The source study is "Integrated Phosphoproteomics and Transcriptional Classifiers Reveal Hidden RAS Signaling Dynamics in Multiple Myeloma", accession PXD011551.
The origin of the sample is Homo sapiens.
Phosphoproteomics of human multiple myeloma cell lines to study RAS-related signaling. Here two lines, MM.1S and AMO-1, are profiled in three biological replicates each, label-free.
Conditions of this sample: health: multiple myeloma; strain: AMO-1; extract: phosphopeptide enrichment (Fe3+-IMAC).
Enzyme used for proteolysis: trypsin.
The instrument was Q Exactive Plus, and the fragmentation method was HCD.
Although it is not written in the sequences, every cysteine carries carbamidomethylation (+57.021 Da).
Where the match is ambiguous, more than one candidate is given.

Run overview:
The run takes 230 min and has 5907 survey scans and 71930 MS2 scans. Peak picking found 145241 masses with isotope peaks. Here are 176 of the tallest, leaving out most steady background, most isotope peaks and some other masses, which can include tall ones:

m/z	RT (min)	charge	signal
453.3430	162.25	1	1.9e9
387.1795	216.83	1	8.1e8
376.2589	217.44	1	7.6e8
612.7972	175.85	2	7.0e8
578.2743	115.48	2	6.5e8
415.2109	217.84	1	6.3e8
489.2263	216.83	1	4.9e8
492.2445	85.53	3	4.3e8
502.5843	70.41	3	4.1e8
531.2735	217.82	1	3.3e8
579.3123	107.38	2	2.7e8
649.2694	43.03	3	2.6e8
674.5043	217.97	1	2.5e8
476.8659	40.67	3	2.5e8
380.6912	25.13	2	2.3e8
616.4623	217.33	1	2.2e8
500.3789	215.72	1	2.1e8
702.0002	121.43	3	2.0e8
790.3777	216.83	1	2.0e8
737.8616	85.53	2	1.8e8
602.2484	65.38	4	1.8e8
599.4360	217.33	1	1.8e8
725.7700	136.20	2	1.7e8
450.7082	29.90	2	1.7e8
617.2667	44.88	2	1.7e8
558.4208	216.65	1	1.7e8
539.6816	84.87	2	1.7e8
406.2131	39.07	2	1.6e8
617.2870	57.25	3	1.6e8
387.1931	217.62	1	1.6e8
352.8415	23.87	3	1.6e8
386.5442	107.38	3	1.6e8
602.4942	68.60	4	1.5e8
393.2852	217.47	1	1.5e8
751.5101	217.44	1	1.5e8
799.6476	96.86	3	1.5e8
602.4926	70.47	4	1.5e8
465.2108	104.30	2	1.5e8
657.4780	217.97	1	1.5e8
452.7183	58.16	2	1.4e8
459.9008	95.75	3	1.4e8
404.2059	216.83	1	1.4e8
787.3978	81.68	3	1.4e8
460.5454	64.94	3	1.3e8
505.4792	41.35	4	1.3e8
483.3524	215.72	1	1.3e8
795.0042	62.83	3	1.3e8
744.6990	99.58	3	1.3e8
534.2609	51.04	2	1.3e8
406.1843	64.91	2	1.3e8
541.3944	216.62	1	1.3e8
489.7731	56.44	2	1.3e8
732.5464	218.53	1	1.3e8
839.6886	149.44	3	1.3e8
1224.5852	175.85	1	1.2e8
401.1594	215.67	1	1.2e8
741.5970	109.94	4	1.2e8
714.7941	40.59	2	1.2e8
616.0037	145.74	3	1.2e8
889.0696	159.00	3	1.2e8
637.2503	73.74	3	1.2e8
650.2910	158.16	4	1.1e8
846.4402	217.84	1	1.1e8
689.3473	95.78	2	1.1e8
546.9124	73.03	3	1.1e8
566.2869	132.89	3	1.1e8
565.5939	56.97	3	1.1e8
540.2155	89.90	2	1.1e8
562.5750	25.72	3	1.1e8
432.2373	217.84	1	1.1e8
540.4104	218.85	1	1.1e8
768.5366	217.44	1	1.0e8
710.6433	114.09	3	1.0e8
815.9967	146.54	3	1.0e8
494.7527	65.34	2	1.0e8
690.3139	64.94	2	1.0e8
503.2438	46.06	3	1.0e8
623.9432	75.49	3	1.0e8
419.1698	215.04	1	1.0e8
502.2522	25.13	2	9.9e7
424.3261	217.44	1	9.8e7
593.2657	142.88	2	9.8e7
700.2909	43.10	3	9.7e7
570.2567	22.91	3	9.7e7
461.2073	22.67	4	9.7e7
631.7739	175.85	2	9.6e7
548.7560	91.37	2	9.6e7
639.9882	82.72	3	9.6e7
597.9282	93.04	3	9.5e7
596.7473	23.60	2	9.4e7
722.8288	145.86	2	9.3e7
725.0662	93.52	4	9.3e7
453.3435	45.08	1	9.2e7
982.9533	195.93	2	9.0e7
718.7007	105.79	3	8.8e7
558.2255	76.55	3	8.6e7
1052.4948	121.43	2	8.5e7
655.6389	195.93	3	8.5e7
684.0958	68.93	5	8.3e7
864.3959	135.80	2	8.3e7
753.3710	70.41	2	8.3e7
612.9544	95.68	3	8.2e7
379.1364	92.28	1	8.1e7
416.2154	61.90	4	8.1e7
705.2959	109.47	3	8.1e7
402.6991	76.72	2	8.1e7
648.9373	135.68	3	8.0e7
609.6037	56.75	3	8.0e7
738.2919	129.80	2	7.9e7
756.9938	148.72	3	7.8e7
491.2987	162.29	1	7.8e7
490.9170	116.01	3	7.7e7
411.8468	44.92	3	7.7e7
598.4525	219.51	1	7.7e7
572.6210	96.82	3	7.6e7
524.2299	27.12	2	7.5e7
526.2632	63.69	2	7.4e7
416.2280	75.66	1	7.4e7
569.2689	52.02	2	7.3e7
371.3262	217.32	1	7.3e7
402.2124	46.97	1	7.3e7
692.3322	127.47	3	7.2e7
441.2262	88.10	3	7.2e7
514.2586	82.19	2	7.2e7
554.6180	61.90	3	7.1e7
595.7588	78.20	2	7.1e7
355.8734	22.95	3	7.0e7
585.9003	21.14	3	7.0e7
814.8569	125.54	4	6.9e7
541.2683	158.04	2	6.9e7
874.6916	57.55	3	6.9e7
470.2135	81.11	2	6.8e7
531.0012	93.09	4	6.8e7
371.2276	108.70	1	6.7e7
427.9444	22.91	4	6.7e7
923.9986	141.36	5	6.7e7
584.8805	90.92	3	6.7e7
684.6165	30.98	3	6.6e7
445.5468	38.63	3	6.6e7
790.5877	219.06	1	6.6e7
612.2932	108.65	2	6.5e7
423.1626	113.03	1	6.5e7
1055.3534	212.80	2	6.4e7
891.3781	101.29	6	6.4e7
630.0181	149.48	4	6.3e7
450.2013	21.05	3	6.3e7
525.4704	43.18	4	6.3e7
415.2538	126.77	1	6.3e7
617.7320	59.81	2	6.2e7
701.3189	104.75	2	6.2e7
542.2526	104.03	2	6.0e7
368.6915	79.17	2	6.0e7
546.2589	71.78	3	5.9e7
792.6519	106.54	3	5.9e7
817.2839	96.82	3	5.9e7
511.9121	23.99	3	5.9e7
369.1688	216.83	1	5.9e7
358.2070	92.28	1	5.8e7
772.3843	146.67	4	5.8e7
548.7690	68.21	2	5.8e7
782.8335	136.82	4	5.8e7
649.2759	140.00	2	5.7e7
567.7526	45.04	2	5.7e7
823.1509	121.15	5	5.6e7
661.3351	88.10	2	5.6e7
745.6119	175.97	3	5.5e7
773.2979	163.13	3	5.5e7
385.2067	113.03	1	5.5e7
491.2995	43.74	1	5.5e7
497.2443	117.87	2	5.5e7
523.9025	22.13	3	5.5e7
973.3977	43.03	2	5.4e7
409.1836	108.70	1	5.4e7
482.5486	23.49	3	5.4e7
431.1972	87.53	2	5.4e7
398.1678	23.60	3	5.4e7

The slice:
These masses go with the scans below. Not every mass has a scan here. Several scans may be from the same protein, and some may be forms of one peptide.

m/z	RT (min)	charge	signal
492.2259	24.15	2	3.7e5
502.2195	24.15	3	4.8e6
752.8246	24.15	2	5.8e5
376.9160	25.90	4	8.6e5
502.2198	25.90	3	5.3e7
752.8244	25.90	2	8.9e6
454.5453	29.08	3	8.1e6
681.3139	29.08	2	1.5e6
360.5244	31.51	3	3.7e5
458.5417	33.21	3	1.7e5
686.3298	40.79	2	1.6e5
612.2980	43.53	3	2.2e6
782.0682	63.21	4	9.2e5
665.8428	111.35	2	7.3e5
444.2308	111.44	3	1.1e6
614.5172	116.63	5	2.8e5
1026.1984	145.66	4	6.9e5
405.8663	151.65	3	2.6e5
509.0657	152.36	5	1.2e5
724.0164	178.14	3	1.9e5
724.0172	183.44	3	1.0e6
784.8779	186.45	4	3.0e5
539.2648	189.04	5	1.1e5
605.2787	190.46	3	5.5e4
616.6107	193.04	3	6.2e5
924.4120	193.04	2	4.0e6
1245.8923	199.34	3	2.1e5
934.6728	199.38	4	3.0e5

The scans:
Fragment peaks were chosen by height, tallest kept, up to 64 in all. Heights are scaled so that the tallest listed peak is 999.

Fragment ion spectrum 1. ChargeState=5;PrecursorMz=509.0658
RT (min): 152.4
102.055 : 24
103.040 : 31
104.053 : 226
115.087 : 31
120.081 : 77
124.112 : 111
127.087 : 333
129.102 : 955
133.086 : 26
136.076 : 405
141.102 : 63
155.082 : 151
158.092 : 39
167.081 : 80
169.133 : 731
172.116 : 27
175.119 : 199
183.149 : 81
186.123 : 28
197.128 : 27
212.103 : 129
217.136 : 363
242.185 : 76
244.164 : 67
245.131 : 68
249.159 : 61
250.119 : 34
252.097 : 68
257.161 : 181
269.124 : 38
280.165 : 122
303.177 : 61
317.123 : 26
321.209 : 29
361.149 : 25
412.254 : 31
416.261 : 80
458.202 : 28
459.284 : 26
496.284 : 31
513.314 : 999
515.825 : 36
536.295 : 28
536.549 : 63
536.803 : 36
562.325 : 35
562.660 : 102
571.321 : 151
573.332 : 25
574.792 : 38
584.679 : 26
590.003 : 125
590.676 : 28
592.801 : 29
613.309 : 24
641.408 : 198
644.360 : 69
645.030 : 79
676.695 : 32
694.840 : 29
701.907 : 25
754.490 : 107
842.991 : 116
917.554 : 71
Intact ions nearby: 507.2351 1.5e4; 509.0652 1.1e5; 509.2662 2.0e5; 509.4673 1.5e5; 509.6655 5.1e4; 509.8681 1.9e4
Putative peptide: IMGPNYT(ph)PGKKEDLYLKPIQR (leaning) or IMGPNY(ph)TPGKKEDLYLKPIQR (doubtful)
Protein: Elongation factor 2 (EEF2, P13639)
Explained peaks, assuming the first: imm E at 102.055 | imm M at 104.053 | internal GP-CO at 127.087 | imm Y at 136.076 | internal GP at 155.082 | y1-NH3 at 158.092 | y1 at 175.119 | internal GK at 186.123 | internal PN at 212.103 | a2 at 217.136 | internal LK at 242.185 | b2 at 245.131 | y4++ at 257.161 | internal GPN at 269.124 | y2 at 303.177 | y5++ at 321.209 | y3 at 416.261 | y7++ at 459.284 | y4-NH3 at 496.284 | y4 at 513.314 | y8++ at 515.825 | y14+++ at 562.325 | y9++ at 573.332 | y5 at 641.408 | y11++ at 701.907 | y6 at 754.490 | y14++ at 842.991 | y7 at 917.554

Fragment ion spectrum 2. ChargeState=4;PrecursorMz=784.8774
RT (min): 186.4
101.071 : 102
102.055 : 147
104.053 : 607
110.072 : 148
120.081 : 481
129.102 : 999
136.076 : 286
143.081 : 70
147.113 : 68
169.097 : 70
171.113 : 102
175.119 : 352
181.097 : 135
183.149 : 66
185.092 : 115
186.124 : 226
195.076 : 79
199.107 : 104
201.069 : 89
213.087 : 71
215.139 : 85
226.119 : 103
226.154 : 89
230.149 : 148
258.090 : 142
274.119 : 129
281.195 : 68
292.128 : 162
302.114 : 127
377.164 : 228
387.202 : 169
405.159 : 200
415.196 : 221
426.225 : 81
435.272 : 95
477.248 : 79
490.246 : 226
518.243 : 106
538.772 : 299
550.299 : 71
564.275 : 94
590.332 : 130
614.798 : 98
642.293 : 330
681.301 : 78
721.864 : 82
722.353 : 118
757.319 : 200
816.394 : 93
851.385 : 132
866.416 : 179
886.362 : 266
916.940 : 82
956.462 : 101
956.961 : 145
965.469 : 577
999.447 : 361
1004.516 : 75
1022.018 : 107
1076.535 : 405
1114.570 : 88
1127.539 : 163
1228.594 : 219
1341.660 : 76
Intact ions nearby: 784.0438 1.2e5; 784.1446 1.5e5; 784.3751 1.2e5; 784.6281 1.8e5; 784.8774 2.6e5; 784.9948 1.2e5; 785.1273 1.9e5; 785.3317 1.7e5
Putative peptide: MS(ph)GFIYQGKLPTTGMTITKLEDSENHR as its M+2 isotope (confident)
Protein: Rho guanine nucleotide exchange factor 7 (ARHGEF7, Q14155)
Explained peaks: imm Q at 101.071 | imm E at 102.055 | imm M at 104.053 | imm H at 110.072 | imm F at 120.081 | imm Y at 136.076 | internal PT-CO at 171.113 | y1 at 175.119 | internal PT-H2O at 181.097 | internal GK at 186.124 | internal PT at 199.107 | b2-H3PO4 at 201.069 | internal TI at 215.139 | internal TK at 230.149 | b3-H3PO4 at 258.090 | internal YQ at 292.128 | b4-H3PO4 at 405.159 | y3 at 426.225 | internal YQGK at 477.248 | b5-H3PO4 at 518.243 | y9++ at 564.275 | y10++ at 614.798 | y5 at 642.293 | b6-H3PO4 at 681.301 | y12++ at 721.864 | y6 at 757.319 | y15++ at 866.416 | y7 at 886.362 | y16++ at 916.940 | y17-H2O++ at 956.462 | y17-NH3++ at 956.961 | y17++ at 965.469 | y8 at 999.447 | y18++ at 1022.018 | y20++ at 1114.570 | y9 at 1127.539 | y10 at 1228.594 | y11 at 1341.660

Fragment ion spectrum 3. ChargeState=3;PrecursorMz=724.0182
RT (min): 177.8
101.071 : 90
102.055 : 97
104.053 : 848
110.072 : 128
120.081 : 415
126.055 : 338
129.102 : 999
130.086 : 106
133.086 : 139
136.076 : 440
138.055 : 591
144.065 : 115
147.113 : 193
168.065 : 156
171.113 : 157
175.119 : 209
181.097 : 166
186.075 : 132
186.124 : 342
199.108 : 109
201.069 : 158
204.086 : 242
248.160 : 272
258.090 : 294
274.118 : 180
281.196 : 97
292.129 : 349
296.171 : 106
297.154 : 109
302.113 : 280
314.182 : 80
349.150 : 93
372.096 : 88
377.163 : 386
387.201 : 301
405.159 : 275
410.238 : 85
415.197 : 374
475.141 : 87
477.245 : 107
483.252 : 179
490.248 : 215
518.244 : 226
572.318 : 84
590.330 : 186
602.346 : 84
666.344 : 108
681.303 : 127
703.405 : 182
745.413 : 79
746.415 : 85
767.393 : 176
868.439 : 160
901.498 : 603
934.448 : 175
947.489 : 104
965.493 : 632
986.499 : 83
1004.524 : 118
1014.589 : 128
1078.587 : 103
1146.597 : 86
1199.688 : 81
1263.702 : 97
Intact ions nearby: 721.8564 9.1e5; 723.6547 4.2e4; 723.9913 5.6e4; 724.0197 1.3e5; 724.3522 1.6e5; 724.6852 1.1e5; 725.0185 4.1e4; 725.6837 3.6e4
Putative peptide: MS(ph)GFIYQGKLPTTGM(ox)TITK (confident)
Protein: Rho guanine nucleotide exchange factor 7 (ARHGEF7, Q14155)
Explained peaks: imm Q at 101.071 | imm M at 104.053 | imm F at 120.081 | y1-H2O at 129.102 | y1-NH3 at 130.086 | imm Y at 136.076 | y1 at 147.113 | b2-H3PO4 at 201.069 | y2 at 248.160 | b3-H3PO4 at 258.090 | internal QGK at 314.182 | internal YQG at 349.150 | internal S(ph)GF at 372.096 | b4-H3PO4 at 405.159 | internal YQGK at 477.245 | y9++ at 483.252 | b5-H3PO4 at 518.244 | y6-CH4SO at 602.346 | y6 at 666.344 | b6-H3PO4 at 681.303 | y7 at 767.393 | y8 at 868.439 | y9-CH4SO at 901.498 | y9-H2O at 947.489 | y9 at 965.493 | y10 at 1078.587 | y12 at 1263.702

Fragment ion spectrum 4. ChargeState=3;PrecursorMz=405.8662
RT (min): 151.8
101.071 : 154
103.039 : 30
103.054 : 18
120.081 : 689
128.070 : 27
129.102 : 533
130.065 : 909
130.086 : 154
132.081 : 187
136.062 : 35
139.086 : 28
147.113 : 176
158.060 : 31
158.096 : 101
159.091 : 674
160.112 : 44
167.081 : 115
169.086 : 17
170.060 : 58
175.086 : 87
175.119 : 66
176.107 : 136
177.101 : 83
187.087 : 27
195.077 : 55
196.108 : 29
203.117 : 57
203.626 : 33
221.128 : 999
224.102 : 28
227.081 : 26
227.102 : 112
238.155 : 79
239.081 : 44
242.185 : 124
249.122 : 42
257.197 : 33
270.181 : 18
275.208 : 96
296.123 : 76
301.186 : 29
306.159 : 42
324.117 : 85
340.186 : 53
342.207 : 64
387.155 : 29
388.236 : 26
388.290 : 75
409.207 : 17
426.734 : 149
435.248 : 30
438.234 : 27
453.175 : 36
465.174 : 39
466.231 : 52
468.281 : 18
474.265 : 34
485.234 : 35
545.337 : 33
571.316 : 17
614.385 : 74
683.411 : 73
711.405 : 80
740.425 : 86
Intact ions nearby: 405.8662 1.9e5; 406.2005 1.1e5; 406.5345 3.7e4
Putative peptide: TFWS(ph)PELKK (confident)
Protein: ELKS/Rab6-interacting/CAST family member 1 (ERC1, Q8IUD2) (or a close relative)
Explained peaks: imm F at 120.081 | y1-H2O at 129.102 | y1-NH3 at 130.086 | y1 at 147.113 | imm W at 159.091 | a2 at 221.128 | internal PE at 227.102 | internal LK at 242.185 | b2 at 249.122 | y2-H2O at 257.197 | y2 at 275.208 | internal PEL at 340.186 | y6-H3PO4++ at 342.207 | y3 at 388.290 | y7-H3PO4++ at 435.248 | internal PELK at 468.281 | y5 at 614.385 | y6-H3PO4 at 683.411

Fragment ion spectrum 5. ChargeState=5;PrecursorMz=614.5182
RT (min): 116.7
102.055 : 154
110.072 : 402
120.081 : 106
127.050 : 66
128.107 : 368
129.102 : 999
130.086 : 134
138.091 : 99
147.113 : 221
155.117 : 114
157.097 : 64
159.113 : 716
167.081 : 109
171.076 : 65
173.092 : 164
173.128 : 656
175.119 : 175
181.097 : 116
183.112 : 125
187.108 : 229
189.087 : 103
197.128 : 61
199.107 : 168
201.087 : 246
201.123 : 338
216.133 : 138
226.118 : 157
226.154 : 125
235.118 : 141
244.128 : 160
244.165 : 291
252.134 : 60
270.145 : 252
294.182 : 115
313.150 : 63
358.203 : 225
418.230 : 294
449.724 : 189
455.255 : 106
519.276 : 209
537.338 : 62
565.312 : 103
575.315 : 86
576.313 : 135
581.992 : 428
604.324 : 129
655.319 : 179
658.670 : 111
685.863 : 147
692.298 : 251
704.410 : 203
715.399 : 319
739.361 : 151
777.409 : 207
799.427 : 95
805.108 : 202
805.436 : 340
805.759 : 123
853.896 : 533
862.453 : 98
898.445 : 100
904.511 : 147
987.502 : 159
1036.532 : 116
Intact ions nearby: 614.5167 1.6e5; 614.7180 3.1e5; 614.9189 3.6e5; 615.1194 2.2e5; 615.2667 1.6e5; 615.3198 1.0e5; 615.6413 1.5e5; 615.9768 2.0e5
Putative peptide: VTSVGNPTIKPHSVPS(ph)HTLPSHPVTPSSK (leaning) or VTSVGNPTIKPHSVPSHT(ph)LPSHPVTPSSK (doubtful)
Protein: Rho guanine nucleotide exchange factor 7 (ARHGEF7, Q14155)
Explained peaks, assuming the first: imm H at 110.072 | y1-H2O at 129.102 | y1-NH3 at 130.086 | y1 at 147.113 | a2 at 173.128 | b2-H2O at 183.112 | b2 at 201.123 | y2-H2O at 216.133 | internal SVG-H2O at 226.118 | internal SVG at 244.128 | b3-H2O at 270.145 | internal NPT at 313.150 | y7++ at 358.203 | y4 at 418.230 | y5 at 519.276 | internal PTIKP at 537.338 | y11++ at 575.315 | y13-NH3++ at 685.863 | y7 at 715.399 | b8-NH3 at 739.361 | y15-H3PO4++ at 777.409 | y10 at 1036.532

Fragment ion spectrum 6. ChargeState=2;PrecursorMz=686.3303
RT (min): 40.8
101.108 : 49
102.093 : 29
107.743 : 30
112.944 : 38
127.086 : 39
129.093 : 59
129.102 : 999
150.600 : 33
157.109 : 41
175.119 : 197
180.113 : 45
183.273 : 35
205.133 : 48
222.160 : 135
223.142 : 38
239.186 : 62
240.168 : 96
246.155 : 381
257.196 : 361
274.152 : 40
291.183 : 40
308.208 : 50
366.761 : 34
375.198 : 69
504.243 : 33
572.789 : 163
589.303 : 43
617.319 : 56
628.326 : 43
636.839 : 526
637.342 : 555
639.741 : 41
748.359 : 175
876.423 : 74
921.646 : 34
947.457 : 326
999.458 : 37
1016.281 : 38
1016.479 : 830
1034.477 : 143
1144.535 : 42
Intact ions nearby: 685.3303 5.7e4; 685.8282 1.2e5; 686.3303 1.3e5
Putative peptide: KKS(ph)AQMLEEAR as its M+1 isotope (confident)
Protein: ELKS/Rab6-interacting/CAST family member 1 (ERC1, Q8IUD2)
Explained peaks: a1 at 101.108 | y1-H2O at 157.109 | y1 at 175.119 | b2-H2O at 239.186 | b2-NH3 at 240.168 | y2 at 246.155 | b2 at 257.196 | y3 at 375.198 | y4 at 504.243 | y10-H3PO4++ at 572.789 | y5 at 617.319 | prec-H3PO4++ at 636.839 | prec-H3PO4++ isotope at 637.342 | y6 at 748.359 | y7 at 876.423 | y8 at 947.457 | y9-H3PO4 at 1016.479

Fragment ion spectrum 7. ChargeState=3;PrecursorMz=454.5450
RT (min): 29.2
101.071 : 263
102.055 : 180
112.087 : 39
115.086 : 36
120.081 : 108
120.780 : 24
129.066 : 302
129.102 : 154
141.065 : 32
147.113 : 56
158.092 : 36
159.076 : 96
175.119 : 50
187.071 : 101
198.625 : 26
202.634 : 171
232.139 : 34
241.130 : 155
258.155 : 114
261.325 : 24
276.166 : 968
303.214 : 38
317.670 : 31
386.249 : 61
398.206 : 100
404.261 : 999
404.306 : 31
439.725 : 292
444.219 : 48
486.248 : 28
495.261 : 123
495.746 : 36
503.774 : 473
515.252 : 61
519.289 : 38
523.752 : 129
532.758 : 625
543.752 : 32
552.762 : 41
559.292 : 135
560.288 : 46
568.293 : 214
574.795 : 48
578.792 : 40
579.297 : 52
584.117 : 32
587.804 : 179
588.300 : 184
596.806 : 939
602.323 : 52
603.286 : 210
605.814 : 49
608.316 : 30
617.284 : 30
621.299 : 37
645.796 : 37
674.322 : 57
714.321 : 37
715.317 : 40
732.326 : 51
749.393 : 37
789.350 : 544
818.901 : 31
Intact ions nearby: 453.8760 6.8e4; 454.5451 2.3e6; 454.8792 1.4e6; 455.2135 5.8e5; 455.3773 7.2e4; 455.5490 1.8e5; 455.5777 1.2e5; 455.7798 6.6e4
Putative peptide: AGETRFT(ph)DTRK (fairly confident) or AGET(ph)RFTDTRK (doubtful)
Protein: Elongation factor 2 (EEF2, P13639)
Explained peaks, assuming the first: a2 at 101.071 | imm E at 102.055 | imm R-NH3 at 112.087 | imm F at 120.081 | b2 at 129.066 | y1-H2O at 129.102 | y1 at 147.113 | internal GE-CO at 159.076 | internal GE at 187.071 | y3++ at 202.634 | internal TR at 258.155 | y2 at 303.214 | y3-H2O at 386.249 | y3 at 404.261 | internal GETR at 444.219 | y8-H3PO4++ at 503.774 | b5 at 515.252 | y4 at 519.289 | y8-H2O++ at 543.752 | y8++ at 552.762 | y9-H3PO4++ at 568.293 | y10-H3PO4++ at 596.806 | y5-H3PO4 at 602.323 | y9++ at 617.284 | y10++ at 645.796 | y6-H3PO4 at 749.393

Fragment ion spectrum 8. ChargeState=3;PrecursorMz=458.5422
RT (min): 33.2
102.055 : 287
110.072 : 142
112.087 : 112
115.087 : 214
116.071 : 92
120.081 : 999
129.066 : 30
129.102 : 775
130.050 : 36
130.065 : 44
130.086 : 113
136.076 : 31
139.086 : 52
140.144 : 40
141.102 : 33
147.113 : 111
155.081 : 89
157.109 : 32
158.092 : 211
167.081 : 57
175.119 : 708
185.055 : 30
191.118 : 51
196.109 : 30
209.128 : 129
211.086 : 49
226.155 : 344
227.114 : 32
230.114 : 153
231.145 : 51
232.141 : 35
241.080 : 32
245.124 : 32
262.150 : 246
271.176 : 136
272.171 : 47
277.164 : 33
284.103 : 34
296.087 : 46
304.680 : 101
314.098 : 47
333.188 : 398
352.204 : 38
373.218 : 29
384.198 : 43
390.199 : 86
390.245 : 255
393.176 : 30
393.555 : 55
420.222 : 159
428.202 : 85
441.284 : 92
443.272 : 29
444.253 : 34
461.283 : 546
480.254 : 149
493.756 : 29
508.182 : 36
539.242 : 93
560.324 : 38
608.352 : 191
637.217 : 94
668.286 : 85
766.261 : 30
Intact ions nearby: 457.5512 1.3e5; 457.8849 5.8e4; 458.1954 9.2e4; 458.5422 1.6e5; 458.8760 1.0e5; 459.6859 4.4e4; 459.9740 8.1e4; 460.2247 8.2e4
Putative peptide: KPS(ph)DEEFASRK (confident)
Protein: Rho guanine nucleotide exchange factor 7 (ARHGEF7, Q14155)
Explained peaks: imm E at 102.055 | imm R-NH3 at 112.087 | imm F at 120.081 | y1-H2O at 129.102 | y1-NH3 at 130.086 | y1 at 147.113 | b2-NH3 at 209.128 | b2 at 226.155 | y4++ at 231.145 | y5++ at 304.680 | y3-NH3 at 373.218 | y3 at 390.245 | y4-H2O at 443.272 | y4-NH3 at 444.253 | y4 at 461.283 | b4 at 508.182 | b5-H3PO4 at 539.242 | y5 at 608.352 | b5 at 637.217 | b6-H3PO4 at 668.286 | b6 at 766.261

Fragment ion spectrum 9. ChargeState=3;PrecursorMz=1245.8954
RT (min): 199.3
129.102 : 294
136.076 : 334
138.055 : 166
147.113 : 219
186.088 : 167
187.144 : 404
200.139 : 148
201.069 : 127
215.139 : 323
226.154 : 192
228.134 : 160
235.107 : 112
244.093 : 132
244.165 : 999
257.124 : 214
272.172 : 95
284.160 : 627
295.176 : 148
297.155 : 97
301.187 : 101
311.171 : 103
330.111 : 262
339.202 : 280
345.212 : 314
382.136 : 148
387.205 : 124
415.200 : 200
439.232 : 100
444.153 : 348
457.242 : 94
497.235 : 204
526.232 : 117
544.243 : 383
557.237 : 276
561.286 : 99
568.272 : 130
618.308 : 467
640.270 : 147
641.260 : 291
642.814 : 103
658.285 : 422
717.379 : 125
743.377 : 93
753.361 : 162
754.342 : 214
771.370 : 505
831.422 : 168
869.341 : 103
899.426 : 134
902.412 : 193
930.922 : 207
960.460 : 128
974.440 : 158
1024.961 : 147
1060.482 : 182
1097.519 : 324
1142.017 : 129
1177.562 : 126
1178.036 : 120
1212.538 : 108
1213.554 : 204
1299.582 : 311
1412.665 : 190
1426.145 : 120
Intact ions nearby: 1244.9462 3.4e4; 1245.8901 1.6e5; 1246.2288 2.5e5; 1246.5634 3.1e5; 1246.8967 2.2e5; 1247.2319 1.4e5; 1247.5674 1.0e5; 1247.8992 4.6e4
Putative peptide: TLS(ph)MENIQSLNAAYATSGPMYLSDHENVGSETPK (fairly confident) or T(ph)LSMENIQSLNAAYATSGPMYLSDHENVGSETPK (doubtful)
Protein: ELKS/Rab6-interacting/CAST family member 1 (ERC1, Q8IUD2)
Explained peaks, assuming the first: y1-H2O at 129.102 | imm Y at 136.076 | y1 at 147.113 | internal NA at 186.088 | a2 at 187.144 | internal NI-CO at 200.139 | b2 at 215.139 | y2-H2O at 226.154 | internal NI at 228.134 | internal AY at 235.107 | internal EN at 244.093 | y2 at 244.165 | internal NAA at 257.124 | b3-H3PO4 at 284.160 | y3 at 345.212 | b3 at 382.136 | b4-H3PO4 at 415.200 | b5-H3PO4 at 544.243 | y5 at 561.286 | y6 at 618.308 | b6-H3PO4 at 658.285 | y7 at 717.379 | b7-H3PO4 at 771.370 | y8 at 831.422 | b7 at 869.341 | b8-H3PO4 at 899.426 | y16++ at 902.412 | y17++ at 930.922 | y9 at 960.460 | y18++ at 974.440 | y19++ at 1024.961 | y20++ at 1060.482 | y10 at 1097.519 | y21++ at 1142.017 | y11 at 1212.538 | y12 at 1299.582 | y13 at 1412.665

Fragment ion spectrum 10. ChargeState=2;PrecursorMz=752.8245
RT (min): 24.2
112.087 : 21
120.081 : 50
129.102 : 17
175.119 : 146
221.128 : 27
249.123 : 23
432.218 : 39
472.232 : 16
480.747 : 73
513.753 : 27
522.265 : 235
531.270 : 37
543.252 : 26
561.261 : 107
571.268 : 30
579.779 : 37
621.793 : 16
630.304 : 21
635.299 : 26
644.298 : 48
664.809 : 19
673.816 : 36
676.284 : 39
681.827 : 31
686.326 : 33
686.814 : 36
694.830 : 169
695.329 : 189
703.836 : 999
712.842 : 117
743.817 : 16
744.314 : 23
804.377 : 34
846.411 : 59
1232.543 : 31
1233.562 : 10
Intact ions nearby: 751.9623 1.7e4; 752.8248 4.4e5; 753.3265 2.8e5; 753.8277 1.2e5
Putative peptide: FTDT(ph)RKDEQER (confident)
Protein: Elongation factor 2 (EEF2, P13639)
Explained peaks: imm R-NH3 at 112.087 | imm F at 120.081 | y1 at 175.119 | a2 at 221.128 | b2 at 249.123 | y3 at 432.218 | y7-NH3++ at 472.232 | y7++ at 480.747 | y8-H3PO4++ at 522.265 | y4-H2O at 543.252 | y4 at 561.261 | y9-H3PO4++ at 579.779 | y10-H3PO4++ at 630.304 | y5 at 676.284 | prec-H3PO4++ at 703.836 | prec-H2O++ at 743.817 | prec-NH3++ at 744.314 | y6 at 804.377 | b7-H3PO4 at 846.411 | b10-H3PO4 at 1232.543

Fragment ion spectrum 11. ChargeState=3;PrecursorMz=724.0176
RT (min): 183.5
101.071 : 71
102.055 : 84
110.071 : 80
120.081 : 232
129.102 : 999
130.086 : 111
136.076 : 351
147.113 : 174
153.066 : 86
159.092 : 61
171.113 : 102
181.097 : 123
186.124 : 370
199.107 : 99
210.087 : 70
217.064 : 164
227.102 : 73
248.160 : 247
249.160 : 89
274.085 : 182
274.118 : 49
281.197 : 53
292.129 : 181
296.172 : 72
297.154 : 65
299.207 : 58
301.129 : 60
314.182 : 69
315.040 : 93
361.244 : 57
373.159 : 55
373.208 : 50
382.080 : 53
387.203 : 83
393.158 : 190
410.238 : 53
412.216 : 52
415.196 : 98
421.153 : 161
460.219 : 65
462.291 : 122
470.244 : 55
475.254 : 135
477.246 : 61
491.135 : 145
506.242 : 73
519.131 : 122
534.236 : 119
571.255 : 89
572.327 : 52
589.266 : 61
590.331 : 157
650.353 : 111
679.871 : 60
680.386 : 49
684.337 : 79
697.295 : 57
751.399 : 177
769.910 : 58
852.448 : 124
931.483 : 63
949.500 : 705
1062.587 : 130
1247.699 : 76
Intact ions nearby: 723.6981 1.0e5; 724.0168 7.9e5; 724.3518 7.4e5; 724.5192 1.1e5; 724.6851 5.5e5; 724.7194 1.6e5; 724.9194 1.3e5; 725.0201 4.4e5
Putative peptide: M(ox)S(ph)GFIYQGKLPTTGMTITK (confident)
Protein: Rho guanine nucleotide exchange factor 7 (ARHGEF7, Q14155)
Explained peaks: imm Q at 101.071 | imm F at 120.081 | y1-H2O at 129.102 | y1-NH3 at 130.086 | imm Y at 136.076 | y1 at 147.113 | internal PT-CO at 171.113 | internal PT-H2O at 181.097 | internal GK at 186.124 | internal PT at 199.107 | b2-H3PO4 at 217.064 | y2 at 248.160 | b3-H3PO4 at 274.085 | internal YQ at 292.129 | internal GKL at 299.207 | internal QGK at 314.182 | b2 at 315.040 | y3 at 361.244 | b4-H3PO4 at 421.153 | y4 at 462.291 | y9++ at 475.254 | internal YQGK at 477.246 | a4 at 491.135 | b4 at 519.131 | b5-H3PO4 at 534.236 | internal PTTGMT at 589.266 | y6 at 650.353 | y13-NH3++ at 679.871 | b6-H3PO4 at 697.295 | y7 at 751.399 | y14++ at 769.910 | y8 at 852.448 | y9-H2O at 931.483 | y9 at 949.500 | y10 at 1062.587 | y12 at 1247.699

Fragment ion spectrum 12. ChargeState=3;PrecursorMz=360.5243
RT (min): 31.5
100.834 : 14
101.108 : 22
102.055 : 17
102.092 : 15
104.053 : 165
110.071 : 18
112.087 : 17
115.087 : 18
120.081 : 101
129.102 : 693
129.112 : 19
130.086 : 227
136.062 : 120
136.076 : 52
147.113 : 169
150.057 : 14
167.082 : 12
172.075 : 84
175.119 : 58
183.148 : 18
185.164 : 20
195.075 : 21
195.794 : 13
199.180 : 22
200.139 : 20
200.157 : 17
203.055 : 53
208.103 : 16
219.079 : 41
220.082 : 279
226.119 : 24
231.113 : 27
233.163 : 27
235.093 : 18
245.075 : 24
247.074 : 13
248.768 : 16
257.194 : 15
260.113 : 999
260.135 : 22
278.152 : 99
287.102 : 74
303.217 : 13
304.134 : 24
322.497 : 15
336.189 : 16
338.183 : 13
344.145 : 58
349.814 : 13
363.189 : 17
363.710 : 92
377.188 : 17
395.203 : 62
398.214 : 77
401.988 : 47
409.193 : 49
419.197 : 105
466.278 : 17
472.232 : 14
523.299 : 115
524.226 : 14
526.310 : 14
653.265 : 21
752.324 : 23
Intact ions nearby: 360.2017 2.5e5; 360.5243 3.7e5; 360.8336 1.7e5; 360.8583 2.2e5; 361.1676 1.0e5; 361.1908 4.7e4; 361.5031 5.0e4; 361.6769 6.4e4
Putative peptide: AKKVEDMMK (confident)
Protein: Elongation factor 2 (EEF2, P13639)
Explained peaks: imm K at 101.108 | imm E at 102.055 | imm M at 104.053 | y1-H2O at 129.102 | y1-NH3 at 130.086 | y1 at 147.113 | b2 at 200.139 | y2 at 278.152 | b6++ at 336.189 | y3 at 409.193 | y4 at 524.226 | y5 at 653.265 | y6 at 752.324

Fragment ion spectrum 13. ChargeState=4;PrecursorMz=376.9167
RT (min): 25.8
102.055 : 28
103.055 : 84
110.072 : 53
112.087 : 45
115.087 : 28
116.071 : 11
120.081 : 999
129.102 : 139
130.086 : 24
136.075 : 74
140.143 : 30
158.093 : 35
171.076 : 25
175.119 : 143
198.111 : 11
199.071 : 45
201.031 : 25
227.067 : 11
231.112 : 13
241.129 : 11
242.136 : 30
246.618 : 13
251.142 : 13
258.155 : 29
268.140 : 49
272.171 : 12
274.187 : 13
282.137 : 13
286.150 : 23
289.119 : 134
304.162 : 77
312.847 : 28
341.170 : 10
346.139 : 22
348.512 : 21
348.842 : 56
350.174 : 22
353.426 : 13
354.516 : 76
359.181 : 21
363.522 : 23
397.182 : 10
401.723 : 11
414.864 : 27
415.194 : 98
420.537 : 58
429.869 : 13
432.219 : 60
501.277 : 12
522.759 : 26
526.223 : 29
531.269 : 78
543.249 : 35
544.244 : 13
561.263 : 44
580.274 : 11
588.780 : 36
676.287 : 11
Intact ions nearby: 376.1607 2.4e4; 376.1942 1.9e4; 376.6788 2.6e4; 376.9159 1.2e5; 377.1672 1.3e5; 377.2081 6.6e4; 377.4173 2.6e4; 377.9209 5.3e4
The same neutral mass as scan 10, in a different charge state, but 2 min later. A modification may sit on another residue here, which would move the fragments between the two sites. Shared peaks include scan 10's y1, y3, y4 and y5.
Putative peptide: FT(ph)DTRKDEQER (confident)
Protein: Elongation factor 2 (EEF2, P13639)
Explained peaks: imm E at 102.055 | imm R-NH3 at 112.087 | imm F at 120.081 | y1-NH3 at 158.093 | y1 at 175.119 | b2-H3PO4 at 231.112 | internal TR at 258.155 | y2-H2O at 286.150 | y2 at 304.162 | b3-H3PO4 at 346.139 | y8+++ at 354.516 | y3-NH3 at 415.194 | y3 at 432.219 | internal DTRK at 501.277 | y8-NH3++ at 522.759 | y8++ at 531.269 | y4-H2O at 543.249 | y4 at 561.263 | y9-NH3++ at 580.274 | y9++ at 588.780 | y5 at 676.287

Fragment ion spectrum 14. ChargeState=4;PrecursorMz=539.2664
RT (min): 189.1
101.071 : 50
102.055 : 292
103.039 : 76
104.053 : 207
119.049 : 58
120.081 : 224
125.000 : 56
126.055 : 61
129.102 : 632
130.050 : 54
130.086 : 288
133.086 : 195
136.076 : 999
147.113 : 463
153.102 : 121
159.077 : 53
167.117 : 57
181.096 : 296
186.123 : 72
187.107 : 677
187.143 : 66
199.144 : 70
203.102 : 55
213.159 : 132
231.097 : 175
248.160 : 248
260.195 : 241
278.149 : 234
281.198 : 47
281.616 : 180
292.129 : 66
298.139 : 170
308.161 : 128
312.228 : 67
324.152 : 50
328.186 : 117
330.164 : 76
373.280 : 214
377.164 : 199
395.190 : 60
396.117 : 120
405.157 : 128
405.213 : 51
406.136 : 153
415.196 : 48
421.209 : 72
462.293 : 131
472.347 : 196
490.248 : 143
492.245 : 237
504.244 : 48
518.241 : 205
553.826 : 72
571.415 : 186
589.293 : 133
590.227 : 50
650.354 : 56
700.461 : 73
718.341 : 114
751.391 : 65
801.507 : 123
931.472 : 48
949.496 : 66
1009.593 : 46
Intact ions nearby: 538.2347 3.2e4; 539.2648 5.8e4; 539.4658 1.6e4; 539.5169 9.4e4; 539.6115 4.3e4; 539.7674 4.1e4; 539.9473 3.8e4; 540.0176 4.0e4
Against scan 11, this peptide measures about 15.99 Da lighter. Shared peaks include that scan's y1, y2, y4, y6 and y9.
Putative peptide: MS(ph)GFIYQGKLPTTGMTITK (fairly confident)
Protein: Rho guanine nucleotide exchange factor 7 (ARHGEF7, Q14155)
Explained peaks: imm Q at 101.071 | imm M at 104.053 | imm F at 120.081 | y1-H2O at 129.102 | y1-NH3 at 130.086 | imm Y at 136.076 | y1 at 147.113 | y2 at 248.160 | b4-H3PO4 at 405.157 | internal IYQ at 405.213 | y4 at 462.293 | b5-H3PO4 at 518.241 | y6 at 650.354 | y9 at 949.496

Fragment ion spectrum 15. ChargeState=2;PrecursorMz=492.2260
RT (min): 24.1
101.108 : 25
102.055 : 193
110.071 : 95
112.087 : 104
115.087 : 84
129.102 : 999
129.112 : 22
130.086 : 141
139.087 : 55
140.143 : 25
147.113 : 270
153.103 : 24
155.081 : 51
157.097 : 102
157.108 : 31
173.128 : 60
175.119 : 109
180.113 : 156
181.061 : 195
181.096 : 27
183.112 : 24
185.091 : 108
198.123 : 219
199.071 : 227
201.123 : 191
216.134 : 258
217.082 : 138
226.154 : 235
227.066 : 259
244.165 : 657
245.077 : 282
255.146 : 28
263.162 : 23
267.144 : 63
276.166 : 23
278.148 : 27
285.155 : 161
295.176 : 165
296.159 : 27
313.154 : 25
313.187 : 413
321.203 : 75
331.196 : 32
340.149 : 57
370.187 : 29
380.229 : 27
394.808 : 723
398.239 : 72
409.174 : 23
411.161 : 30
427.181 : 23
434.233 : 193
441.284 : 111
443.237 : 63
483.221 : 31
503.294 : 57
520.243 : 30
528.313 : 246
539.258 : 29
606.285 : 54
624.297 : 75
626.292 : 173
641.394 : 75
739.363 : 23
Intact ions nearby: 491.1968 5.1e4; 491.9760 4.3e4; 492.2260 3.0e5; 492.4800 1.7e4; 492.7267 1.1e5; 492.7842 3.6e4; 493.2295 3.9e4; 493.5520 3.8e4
Putative peptide: EDLSKS(ph)PK (confident)
Protein: Rho guanine nucleotide exchange factor 7 (ARHGEF7, Q14155)
Explained peaks: imm K at 101.108 | a1 at 102.055 | y1-H2O at 129.102 | y1-NH3 at 130.086 | y1 at 147.113 | a2 at 217.082 | y2-H2O at 226.154 | b2-H2O at 227.066 | y2 at 244.165 | b2 at 245.077 | y3-H3PO4 at 313.187 | y6-H3PO4++ at 321.203 | b3-H2O at 340.149 | y6++ at 370.187 | y3 at 411.161 | b4-H2O at 427.181 | y4-H3PO4 at 441.284 | prec-H3PO4++ at 443.237 | prec-H2O++ at 483.221 | y5-H3PO4 at 528.313 | y4 at 539.258 | y5 at 626.292 | y6-H3PO4 at 641.394 | y6 at 739.363

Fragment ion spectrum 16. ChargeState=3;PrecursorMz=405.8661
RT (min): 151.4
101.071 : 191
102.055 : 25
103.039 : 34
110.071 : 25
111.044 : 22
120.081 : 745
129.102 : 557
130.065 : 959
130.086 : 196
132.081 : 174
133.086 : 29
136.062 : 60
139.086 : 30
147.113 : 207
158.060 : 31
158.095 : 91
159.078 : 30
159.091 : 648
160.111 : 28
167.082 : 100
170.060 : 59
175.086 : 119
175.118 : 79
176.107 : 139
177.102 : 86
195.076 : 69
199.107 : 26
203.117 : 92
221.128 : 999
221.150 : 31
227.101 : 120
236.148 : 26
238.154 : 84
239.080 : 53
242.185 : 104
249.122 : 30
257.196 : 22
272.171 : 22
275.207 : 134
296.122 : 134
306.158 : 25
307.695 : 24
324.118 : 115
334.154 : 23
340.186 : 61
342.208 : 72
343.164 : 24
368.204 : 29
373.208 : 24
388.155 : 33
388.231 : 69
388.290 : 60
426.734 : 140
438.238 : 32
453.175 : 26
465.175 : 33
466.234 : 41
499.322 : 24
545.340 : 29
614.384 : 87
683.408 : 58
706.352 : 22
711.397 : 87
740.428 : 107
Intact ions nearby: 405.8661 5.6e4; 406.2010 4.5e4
The same precursor as scan 4 and at about the same time. Shared peaks include that scan's b2, y1, y2, y3 and y5.
Putative peptide: TFWS(ph)PELKK (confident)
Protein: ELKS/Rab6-interacting/CAST family member 1 (ERC1, Q8IUD2) (or a close relative)
Explained peaks: imm E at 102.055 | imm F at 120.081 | y1-H2O at 129.102 | y1-NH3 at 130.086 | y1 at 147.113 | imm W at 159.091 | internal PE-CO at 199.107 | a2 at 221.128 | internal PE at 227.101 | internal LK at 242.185 | b2 at 249.122 | y2-H2O at 257.196 | y2 at 275.207 | internal FW-CO at 306.158 | y5++ at 307.695 | internal FW at 334.154 | internal PEL at 340.186 | y6-H3PO4++ at 342.208 | prec-H3PO4+++ at 373.208 | y3 at 388.290 | y4-H2O at 499.322 | y5 at 614.384 | y6-H3PO4 at 683.408

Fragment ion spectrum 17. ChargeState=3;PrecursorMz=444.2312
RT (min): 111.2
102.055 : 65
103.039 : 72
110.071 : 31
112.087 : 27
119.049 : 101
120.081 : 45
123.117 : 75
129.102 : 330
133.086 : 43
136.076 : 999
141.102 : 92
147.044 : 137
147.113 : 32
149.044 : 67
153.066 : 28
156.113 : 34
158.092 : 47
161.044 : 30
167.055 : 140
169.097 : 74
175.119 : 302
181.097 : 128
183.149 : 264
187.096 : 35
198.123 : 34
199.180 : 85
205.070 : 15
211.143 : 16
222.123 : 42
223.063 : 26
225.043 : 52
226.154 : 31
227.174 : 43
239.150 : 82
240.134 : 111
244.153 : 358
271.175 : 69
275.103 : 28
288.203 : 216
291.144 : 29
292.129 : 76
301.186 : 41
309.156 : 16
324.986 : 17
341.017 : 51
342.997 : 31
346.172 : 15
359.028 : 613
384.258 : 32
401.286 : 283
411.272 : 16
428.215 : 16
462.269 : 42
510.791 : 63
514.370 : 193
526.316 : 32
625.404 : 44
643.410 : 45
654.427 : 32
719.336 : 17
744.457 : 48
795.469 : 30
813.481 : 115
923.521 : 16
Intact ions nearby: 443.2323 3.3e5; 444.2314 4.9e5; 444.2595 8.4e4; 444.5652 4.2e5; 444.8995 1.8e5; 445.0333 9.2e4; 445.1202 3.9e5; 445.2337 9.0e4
Putative peptide: YQKS(ph)TELLIR (fairly confident)
Protein: Histone H3.1 (H3C1, P68431) (or a close relative)
Explained peaks: imm E at 102.055 | imm R-NH3 at 112.087 | imm Y at 136.076 | y1-NH3 at 158.092 | y1 at 175.119 | y2-NH3 at 271.175 | b2-NH3 at 275.103 | y2 at 288.203 | b2 at 292.129 | y3-NH3 at 384.258 | y3 at 401.286 | y4 at 514.370 | y5-H2O at 625.404 | y5 at 643.410 | b6-H3PO4 at 719.336 | y6 at 744.457 | y7-H3PO4 at 813.481

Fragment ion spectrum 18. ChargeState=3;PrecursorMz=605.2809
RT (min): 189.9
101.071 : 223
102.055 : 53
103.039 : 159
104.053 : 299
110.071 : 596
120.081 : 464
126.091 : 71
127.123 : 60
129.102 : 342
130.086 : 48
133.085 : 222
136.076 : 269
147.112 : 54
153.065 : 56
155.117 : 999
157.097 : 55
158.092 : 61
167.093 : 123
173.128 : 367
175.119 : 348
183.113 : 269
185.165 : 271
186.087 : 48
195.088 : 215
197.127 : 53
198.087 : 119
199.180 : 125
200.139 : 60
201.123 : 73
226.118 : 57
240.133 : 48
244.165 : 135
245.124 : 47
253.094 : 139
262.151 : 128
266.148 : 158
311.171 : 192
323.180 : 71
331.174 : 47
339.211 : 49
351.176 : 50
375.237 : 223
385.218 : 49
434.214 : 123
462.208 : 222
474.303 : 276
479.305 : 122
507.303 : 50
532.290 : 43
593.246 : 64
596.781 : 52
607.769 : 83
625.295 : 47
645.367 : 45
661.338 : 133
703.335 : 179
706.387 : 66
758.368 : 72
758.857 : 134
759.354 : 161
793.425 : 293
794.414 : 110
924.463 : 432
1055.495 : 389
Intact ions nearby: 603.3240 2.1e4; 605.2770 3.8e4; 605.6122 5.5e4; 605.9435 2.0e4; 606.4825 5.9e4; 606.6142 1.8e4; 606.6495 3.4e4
Putative peptide: S(ph)IQGVGHMMSTMVLSR (fairly confident)
Protein: Inositol 1,4,5-trisphosphate-gated calcium channel ITPR3 (ITPR3, Q14573)
Explained peaks: imm Q at 101.071 | imm M at 104.053 | imm H at 110.071 | internal GV-CO at 129.102 | internal GV at 157.097 | y1-NH3 at 158.092 | internal GH-CO at 167.093 | internal LS-CO at 173.128 | y1 at 175.119 | b2-H3PO4 at 183.113 | internal QG at 186.087 | internal GH at 195.088 | internal LS at 201.123 | y2-NH3 at 245.124 | a2 at 253.094 | y2 at 262.151 | b3-H3PO4 at 311.171 | b7-H3PO4++ at 331.174 | internal GVGH at 351.176 | y3 at 375.237 | b9-H3PO4++ at 462.208 | y4 at 474.303 | y10++ at 596.781 | y11++ at 625.295 | b7-H3PO4 at 661.338 | y13++ at 703.335 | y6 at 706.387 | y14-H2O++ at 758.368 | y14-NH3++ at 758.857 | y14-NH3++ isotope at 759.354 | y7 at 793.425 | y8 at 924.463 | y9 at 1055.495

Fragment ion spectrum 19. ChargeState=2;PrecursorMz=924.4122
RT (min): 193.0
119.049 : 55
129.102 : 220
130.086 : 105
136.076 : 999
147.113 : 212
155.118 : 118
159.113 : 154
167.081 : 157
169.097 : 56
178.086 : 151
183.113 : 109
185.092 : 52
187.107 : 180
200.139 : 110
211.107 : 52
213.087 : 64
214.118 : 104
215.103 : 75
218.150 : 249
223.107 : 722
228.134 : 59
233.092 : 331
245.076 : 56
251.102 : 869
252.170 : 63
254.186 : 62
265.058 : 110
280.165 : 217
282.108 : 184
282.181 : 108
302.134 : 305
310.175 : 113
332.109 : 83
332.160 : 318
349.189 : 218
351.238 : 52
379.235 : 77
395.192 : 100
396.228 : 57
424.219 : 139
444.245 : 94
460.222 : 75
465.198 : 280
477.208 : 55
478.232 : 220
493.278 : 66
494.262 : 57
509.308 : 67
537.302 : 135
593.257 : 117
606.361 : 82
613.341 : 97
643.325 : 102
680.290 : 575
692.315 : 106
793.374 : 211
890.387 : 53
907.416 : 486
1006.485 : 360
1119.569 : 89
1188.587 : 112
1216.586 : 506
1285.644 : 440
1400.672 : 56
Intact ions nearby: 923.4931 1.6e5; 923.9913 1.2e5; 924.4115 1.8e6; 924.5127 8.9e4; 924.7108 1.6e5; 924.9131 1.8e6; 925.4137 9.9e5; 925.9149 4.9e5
Putative peptide: YSVDPS(ph)IVNISDEMAK (confident)
Protein: Isoform 6 of Sodium bicarbonate cotransporter 3 (SLC4A7, Q9Y6M7-6) (or a close relative)
Explained peaks: y1-H2O at 129.102 | y1-NH3 at 130.086 | imm Y at 136.076 | y1 at 147.113 | internal SV-CO at 159.113 | internal SV-H2O at 169.097 | internal DP-CO at 185.092 | internal SV at 187.107 | y2-H2O at 200.139 | internal DP at 213.087 | internal VN at 214.118 | internal VD at 215.103 | y2 at 218.150 | a2 at 223.107 | internal NI at 228.134 | b2-H2O at 233.092 | internal DE at 245.076 | b2 at 251.102 | internal PS(ph) at 265.058 | internal SVD at 302.134 | internal SDE at 332.109 | b3-H2O at 332.160 | y3 at 349.189 | y4-H2O at 460.222 | b4 at 465.198 | internal PS(ph)IV at 477.208 | y4 at 478.232 | y5 at 593.257 | y12-H3PO4++ at 643.325 | y6 at 680.290 | y12++ at 692.315 | y7 at 793.374 | y8-NH3 at 890.387 | y8 at 907.416 | y9 at 1006.485 | y10 at 1119.569 | y11-H3PO4 at 1188.587 | y12-H3PO4 at 1285.644 | y13-H3PO4 at 1400.672

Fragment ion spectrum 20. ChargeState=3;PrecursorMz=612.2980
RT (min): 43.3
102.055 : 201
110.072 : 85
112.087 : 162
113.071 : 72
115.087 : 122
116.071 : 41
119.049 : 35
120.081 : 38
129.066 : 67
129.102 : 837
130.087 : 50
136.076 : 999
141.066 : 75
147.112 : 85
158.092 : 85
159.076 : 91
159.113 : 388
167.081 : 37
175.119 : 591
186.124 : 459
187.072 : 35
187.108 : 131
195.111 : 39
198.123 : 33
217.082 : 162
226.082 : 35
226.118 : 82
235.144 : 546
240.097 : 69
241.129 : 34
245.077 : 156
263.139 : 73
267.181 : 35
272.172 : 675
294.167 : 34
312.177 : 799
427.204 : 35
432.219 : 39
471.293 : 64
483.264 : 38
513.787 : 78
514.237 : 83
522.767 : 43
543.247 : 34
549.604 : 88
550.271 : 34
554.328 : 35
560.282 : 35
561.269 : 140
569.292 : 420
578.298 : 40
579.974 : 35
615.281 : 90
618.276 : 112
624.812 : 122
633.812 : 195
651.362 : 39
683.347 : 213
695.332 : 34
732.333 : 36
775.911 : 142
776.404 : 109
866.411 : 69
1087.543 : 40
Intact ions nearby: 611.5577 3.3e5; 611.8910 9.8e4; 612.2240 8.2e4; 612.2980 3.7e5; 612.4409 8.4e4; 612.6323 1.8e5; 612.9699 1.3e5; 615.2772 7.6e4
Putative peptide: SVGKVEPSSQSPGRS(ph)PR (leaning) or SVGKVEPSSQS(ph)PGRSPR (doubtful)
Protein: ELKS/Rab6-interacting/CAST family member 1 (ERC1, Q8IUD2)
Explained peaks, assuming the first: imm E at 102.055 | imm R-NH3 at 112.087 | y1-NH3 at 158.092 | a2 at 159.113 | y1 at 175.119 | b2 at 187.108 | b3-H2O at 226.118 | y2 at 272.172 | b5 at 471.293 | y11-H3PO4++ at 569.292 | y11++ at 618.276 | y12-H3PO4++ at 633.812 | y13-H3PO4++ at 683.347 | y13++ at 732.333 | y15-H3PO4++ at 775.911

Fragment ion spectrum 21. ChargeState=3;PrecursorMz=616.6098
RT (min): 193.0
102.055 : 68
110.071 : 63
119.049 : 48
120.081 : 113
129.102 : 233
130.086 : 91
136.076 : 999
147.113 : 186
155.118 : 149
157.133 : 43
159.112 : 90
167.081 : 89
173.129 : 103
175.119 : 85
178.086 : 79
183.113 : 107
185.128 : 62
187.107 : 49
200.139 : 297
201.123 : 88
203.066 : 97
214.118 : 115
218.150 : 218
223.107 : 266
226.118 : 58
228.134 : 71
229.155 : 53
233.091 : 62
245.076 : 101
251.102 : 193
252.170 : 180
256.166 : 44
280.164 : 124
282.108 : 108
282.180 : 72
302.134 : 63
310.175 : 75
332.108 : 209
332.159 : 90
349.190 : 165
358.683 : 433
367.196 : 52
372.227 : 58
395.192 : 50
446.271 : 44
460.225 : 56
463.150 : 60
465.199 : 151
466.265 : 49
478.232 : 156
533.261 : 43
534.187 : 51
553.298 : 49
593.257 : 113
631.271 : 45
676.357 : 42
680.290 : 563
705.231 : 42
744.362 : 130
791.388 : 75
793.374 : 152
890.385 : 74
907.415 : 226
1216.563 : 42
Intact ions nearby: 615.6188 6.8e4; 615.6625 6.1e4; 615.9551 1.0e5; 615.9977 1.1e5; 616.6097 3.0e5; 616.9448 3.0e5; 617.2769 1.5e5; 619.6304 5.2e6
Same neutral mass as scan 19, at another charge and at about the same time. Shared peaks include that scan's y1, y2, y3, y4, y5, y6, y7 and y8.
Putative peptide: YSVDPS(ph)IVNISDEMAK (confident)
Protein: Isoform 6 of Sodium bicarbonate cotransporter 3 (SLC4A7, Q9Y6M7-6) (or a close relative)
Explained peaks: imm E at 102.055 | y1-H2O at 129.102 | y1-NH3 at 130.086 | imm Y at 136.076 | y1 at 147.113 | internal SV-CO at 159.112 | internal SV at 187.107 | y2-H2O at 200.139 | y2-NH3 at 201.123 | internal SD at 203.066 | internal VN at 214.118 | y2 at 218.150 | a2 at 223.107 | internal NI at 228.134 | b2-H2O at 233.091 | internal DE at 245.076 | b2 at 251.102 | internal SVD at 302.134 | internal SDE at 332.108 | b3-H2O at 332.159 | y3 at 349.190 | y4-H2O at 460.225 | internal SDEM at 463.150 | b4 at 465.199 | y4 at 478.232 | y5 at 593.257 | b6-H3PO4 at 631.271 | y6 at 680.290 | y7 at 793.374 | y8-NH3 at 890.385 | y8 at 907.415

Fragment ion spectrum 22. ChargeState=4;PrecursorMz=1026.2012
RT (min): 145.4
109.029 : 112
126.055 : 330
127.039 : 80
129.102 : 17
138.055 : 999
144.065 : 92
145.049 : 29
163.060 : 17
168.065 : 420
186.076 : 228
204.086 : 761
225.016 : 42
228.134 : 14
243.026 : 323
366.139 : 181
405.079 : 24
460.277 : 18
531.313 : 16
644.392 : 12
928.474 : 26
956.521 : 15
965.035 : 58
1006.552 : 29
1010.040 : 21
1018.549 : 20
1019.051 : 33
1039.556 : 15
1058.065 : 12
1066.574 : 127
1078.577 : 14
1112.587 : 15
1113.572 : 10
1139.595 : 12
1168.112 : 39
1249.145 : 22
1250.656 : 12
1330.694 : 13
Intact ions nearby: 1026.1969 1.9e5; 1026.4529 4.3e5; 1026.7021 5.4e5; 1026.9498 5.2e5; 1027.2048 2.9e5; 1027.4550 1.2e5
Putative peptide: NLEKN(HexNAc2Hex10Fuc1)STKQEILAALEK (fairly confident)
Protein: Prosaposin (PSAP, P07602)
Explained peaks: y1-H2O at 129.102 | HexNAc fragment oxonium at 138.055 | HexNAc fragment oxonium at 144.065 | HexNAc-2H2O oxonium at 168.065 | HexNAc-H2O oxonium at 186.076 | HexNAc oxonium at 204.086 | b2 at 228.134 | HexHexNAc oxonium at 366.139 | y4 at 460.277 | y5 at 531.313 | y6 at 644.392 | Y0++ at 965.035 | Y1++ at 1066.574 | Y1+Fuc++ at 1139.595 | Y2++ at 1168.112 | Y3++ at 1249.145

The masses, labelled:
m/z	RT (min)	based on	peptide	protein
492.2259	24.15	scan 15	EDLSKS(ph)PK	ARHGEF7
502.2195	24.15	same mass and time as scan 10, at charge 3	FTDT(ph)RKDEQER	EEF2
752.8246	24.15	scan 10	FTDT(ph)RKDEQER	EEF2
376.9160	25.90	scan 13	FT(ph)DTRKDEQER	EEF2
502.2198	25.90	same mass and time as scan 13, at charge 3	FT(ph)DTRKDEQER	EEF2
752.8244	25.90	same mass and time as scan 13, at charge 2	FT(ph)DTRKDEQER	EEF2
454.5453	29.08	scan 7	AGETRFT(ph)DTRK (site uncertain)	EEF2
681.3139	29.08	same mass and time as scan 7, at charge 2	AGETRFT(ph)DTRK (site uncertain)	EEF2
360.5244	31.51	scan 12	AKKVEDMMK	EEF2
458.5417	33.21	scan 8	KPS(ph)DEEFASRK	ARHGEF7
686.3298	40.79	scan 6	KKS(ph)AQMLEEAR as its M+1 isotope	ERC1
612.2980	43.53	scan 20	SVGKVEPSSQSPGRS(ph)PR (site uncertain)	ERC1
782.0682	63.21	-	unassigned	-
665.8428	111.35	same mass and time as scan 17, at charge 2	YQKS(ph)TELLIR	H3C1 (or a close relative)
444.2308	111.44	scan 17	YQKS(ph)TELLIR	H3C1 (or a close relative)
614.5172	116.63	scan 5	VTSVGNPTIKPHSVPS(ph)HTLPSHPVTPSSK (site uncertain)	ARHGEF7
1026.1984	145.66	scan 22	NLEKN(HexNAc2Hex10Fuc1)STKQEILAALEK	PSAP
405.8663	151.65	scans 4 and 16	TFWS(ph)PELKK	ERC1 (or a close relative)
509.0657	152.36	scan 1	IMGPNYT(ph)PGKKEDLYLKPIQR (site uncertain)	EEF2
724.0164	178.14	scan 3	MS(ph)GFIYQGKLPTTGM(ox)TITK	ARHGEF7
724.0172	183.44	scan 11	M(ox)S(ph)GFIYQGKLPTTGMTITK	ARHGEF7
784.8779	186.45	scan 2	MS(ph)GFIYQGKLPTTGMTITKLEDSENHR as its M+2 isotope	ARHGEF7
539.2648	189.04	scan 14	MS(ph)GFIYQGKLPTTGMTITK	ARHGEF7
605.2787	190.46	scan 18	S(ph)IQGVGHMMSTMVLSR	ITPR3
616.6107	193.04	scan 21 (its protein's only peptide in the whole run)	YSVDPS(ph)IVNISDEMAK	SLC4A7 (or a close relative) (rests on one peptide)
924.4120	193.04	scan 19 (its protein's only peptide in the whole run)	YSVDPS(ph)IVNISDEMAK	SLC4A7 (or a close relative) (rests on one peptide)
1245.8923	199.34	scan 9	TLS(ph)MENIQSLNAAYATSGPMYLSDHENVGSETPK (site uncertain)	ERC1
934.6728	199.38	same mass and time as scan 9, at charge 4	TLS(ph)MENIQSLNAAYATSGPMYLSDHENVGSETPK (site uncertain)	ERC1

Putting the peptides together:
- Scans 1, 7, 10, 12 and 13: 4 peptides of Elongation factor 2 (EEF2, P13639). These scans cover residues 51-66, 250-258 and 429-449 of its 858 residues.
- Scans 2, 3, 5, 8, 11, 14 and 15: 5 peptides of Rho guanine nucleotide exchange factor 7 (ARHGEF7, Q14155). These scans cover residues 517-543, 579-607, 671-678 and 692-702 of its 803 residues.
- Scans 4, 6, 9, 16 and 20: 4 peptides of ELKS/Rab6-interacting/CAST family member 1 (ERC1, Q8IUD2). These scans cover residues 7-23, 53-86, 188-196 and 805-815 of its 1116 residues. 1 of the peptides could also come from a close relative.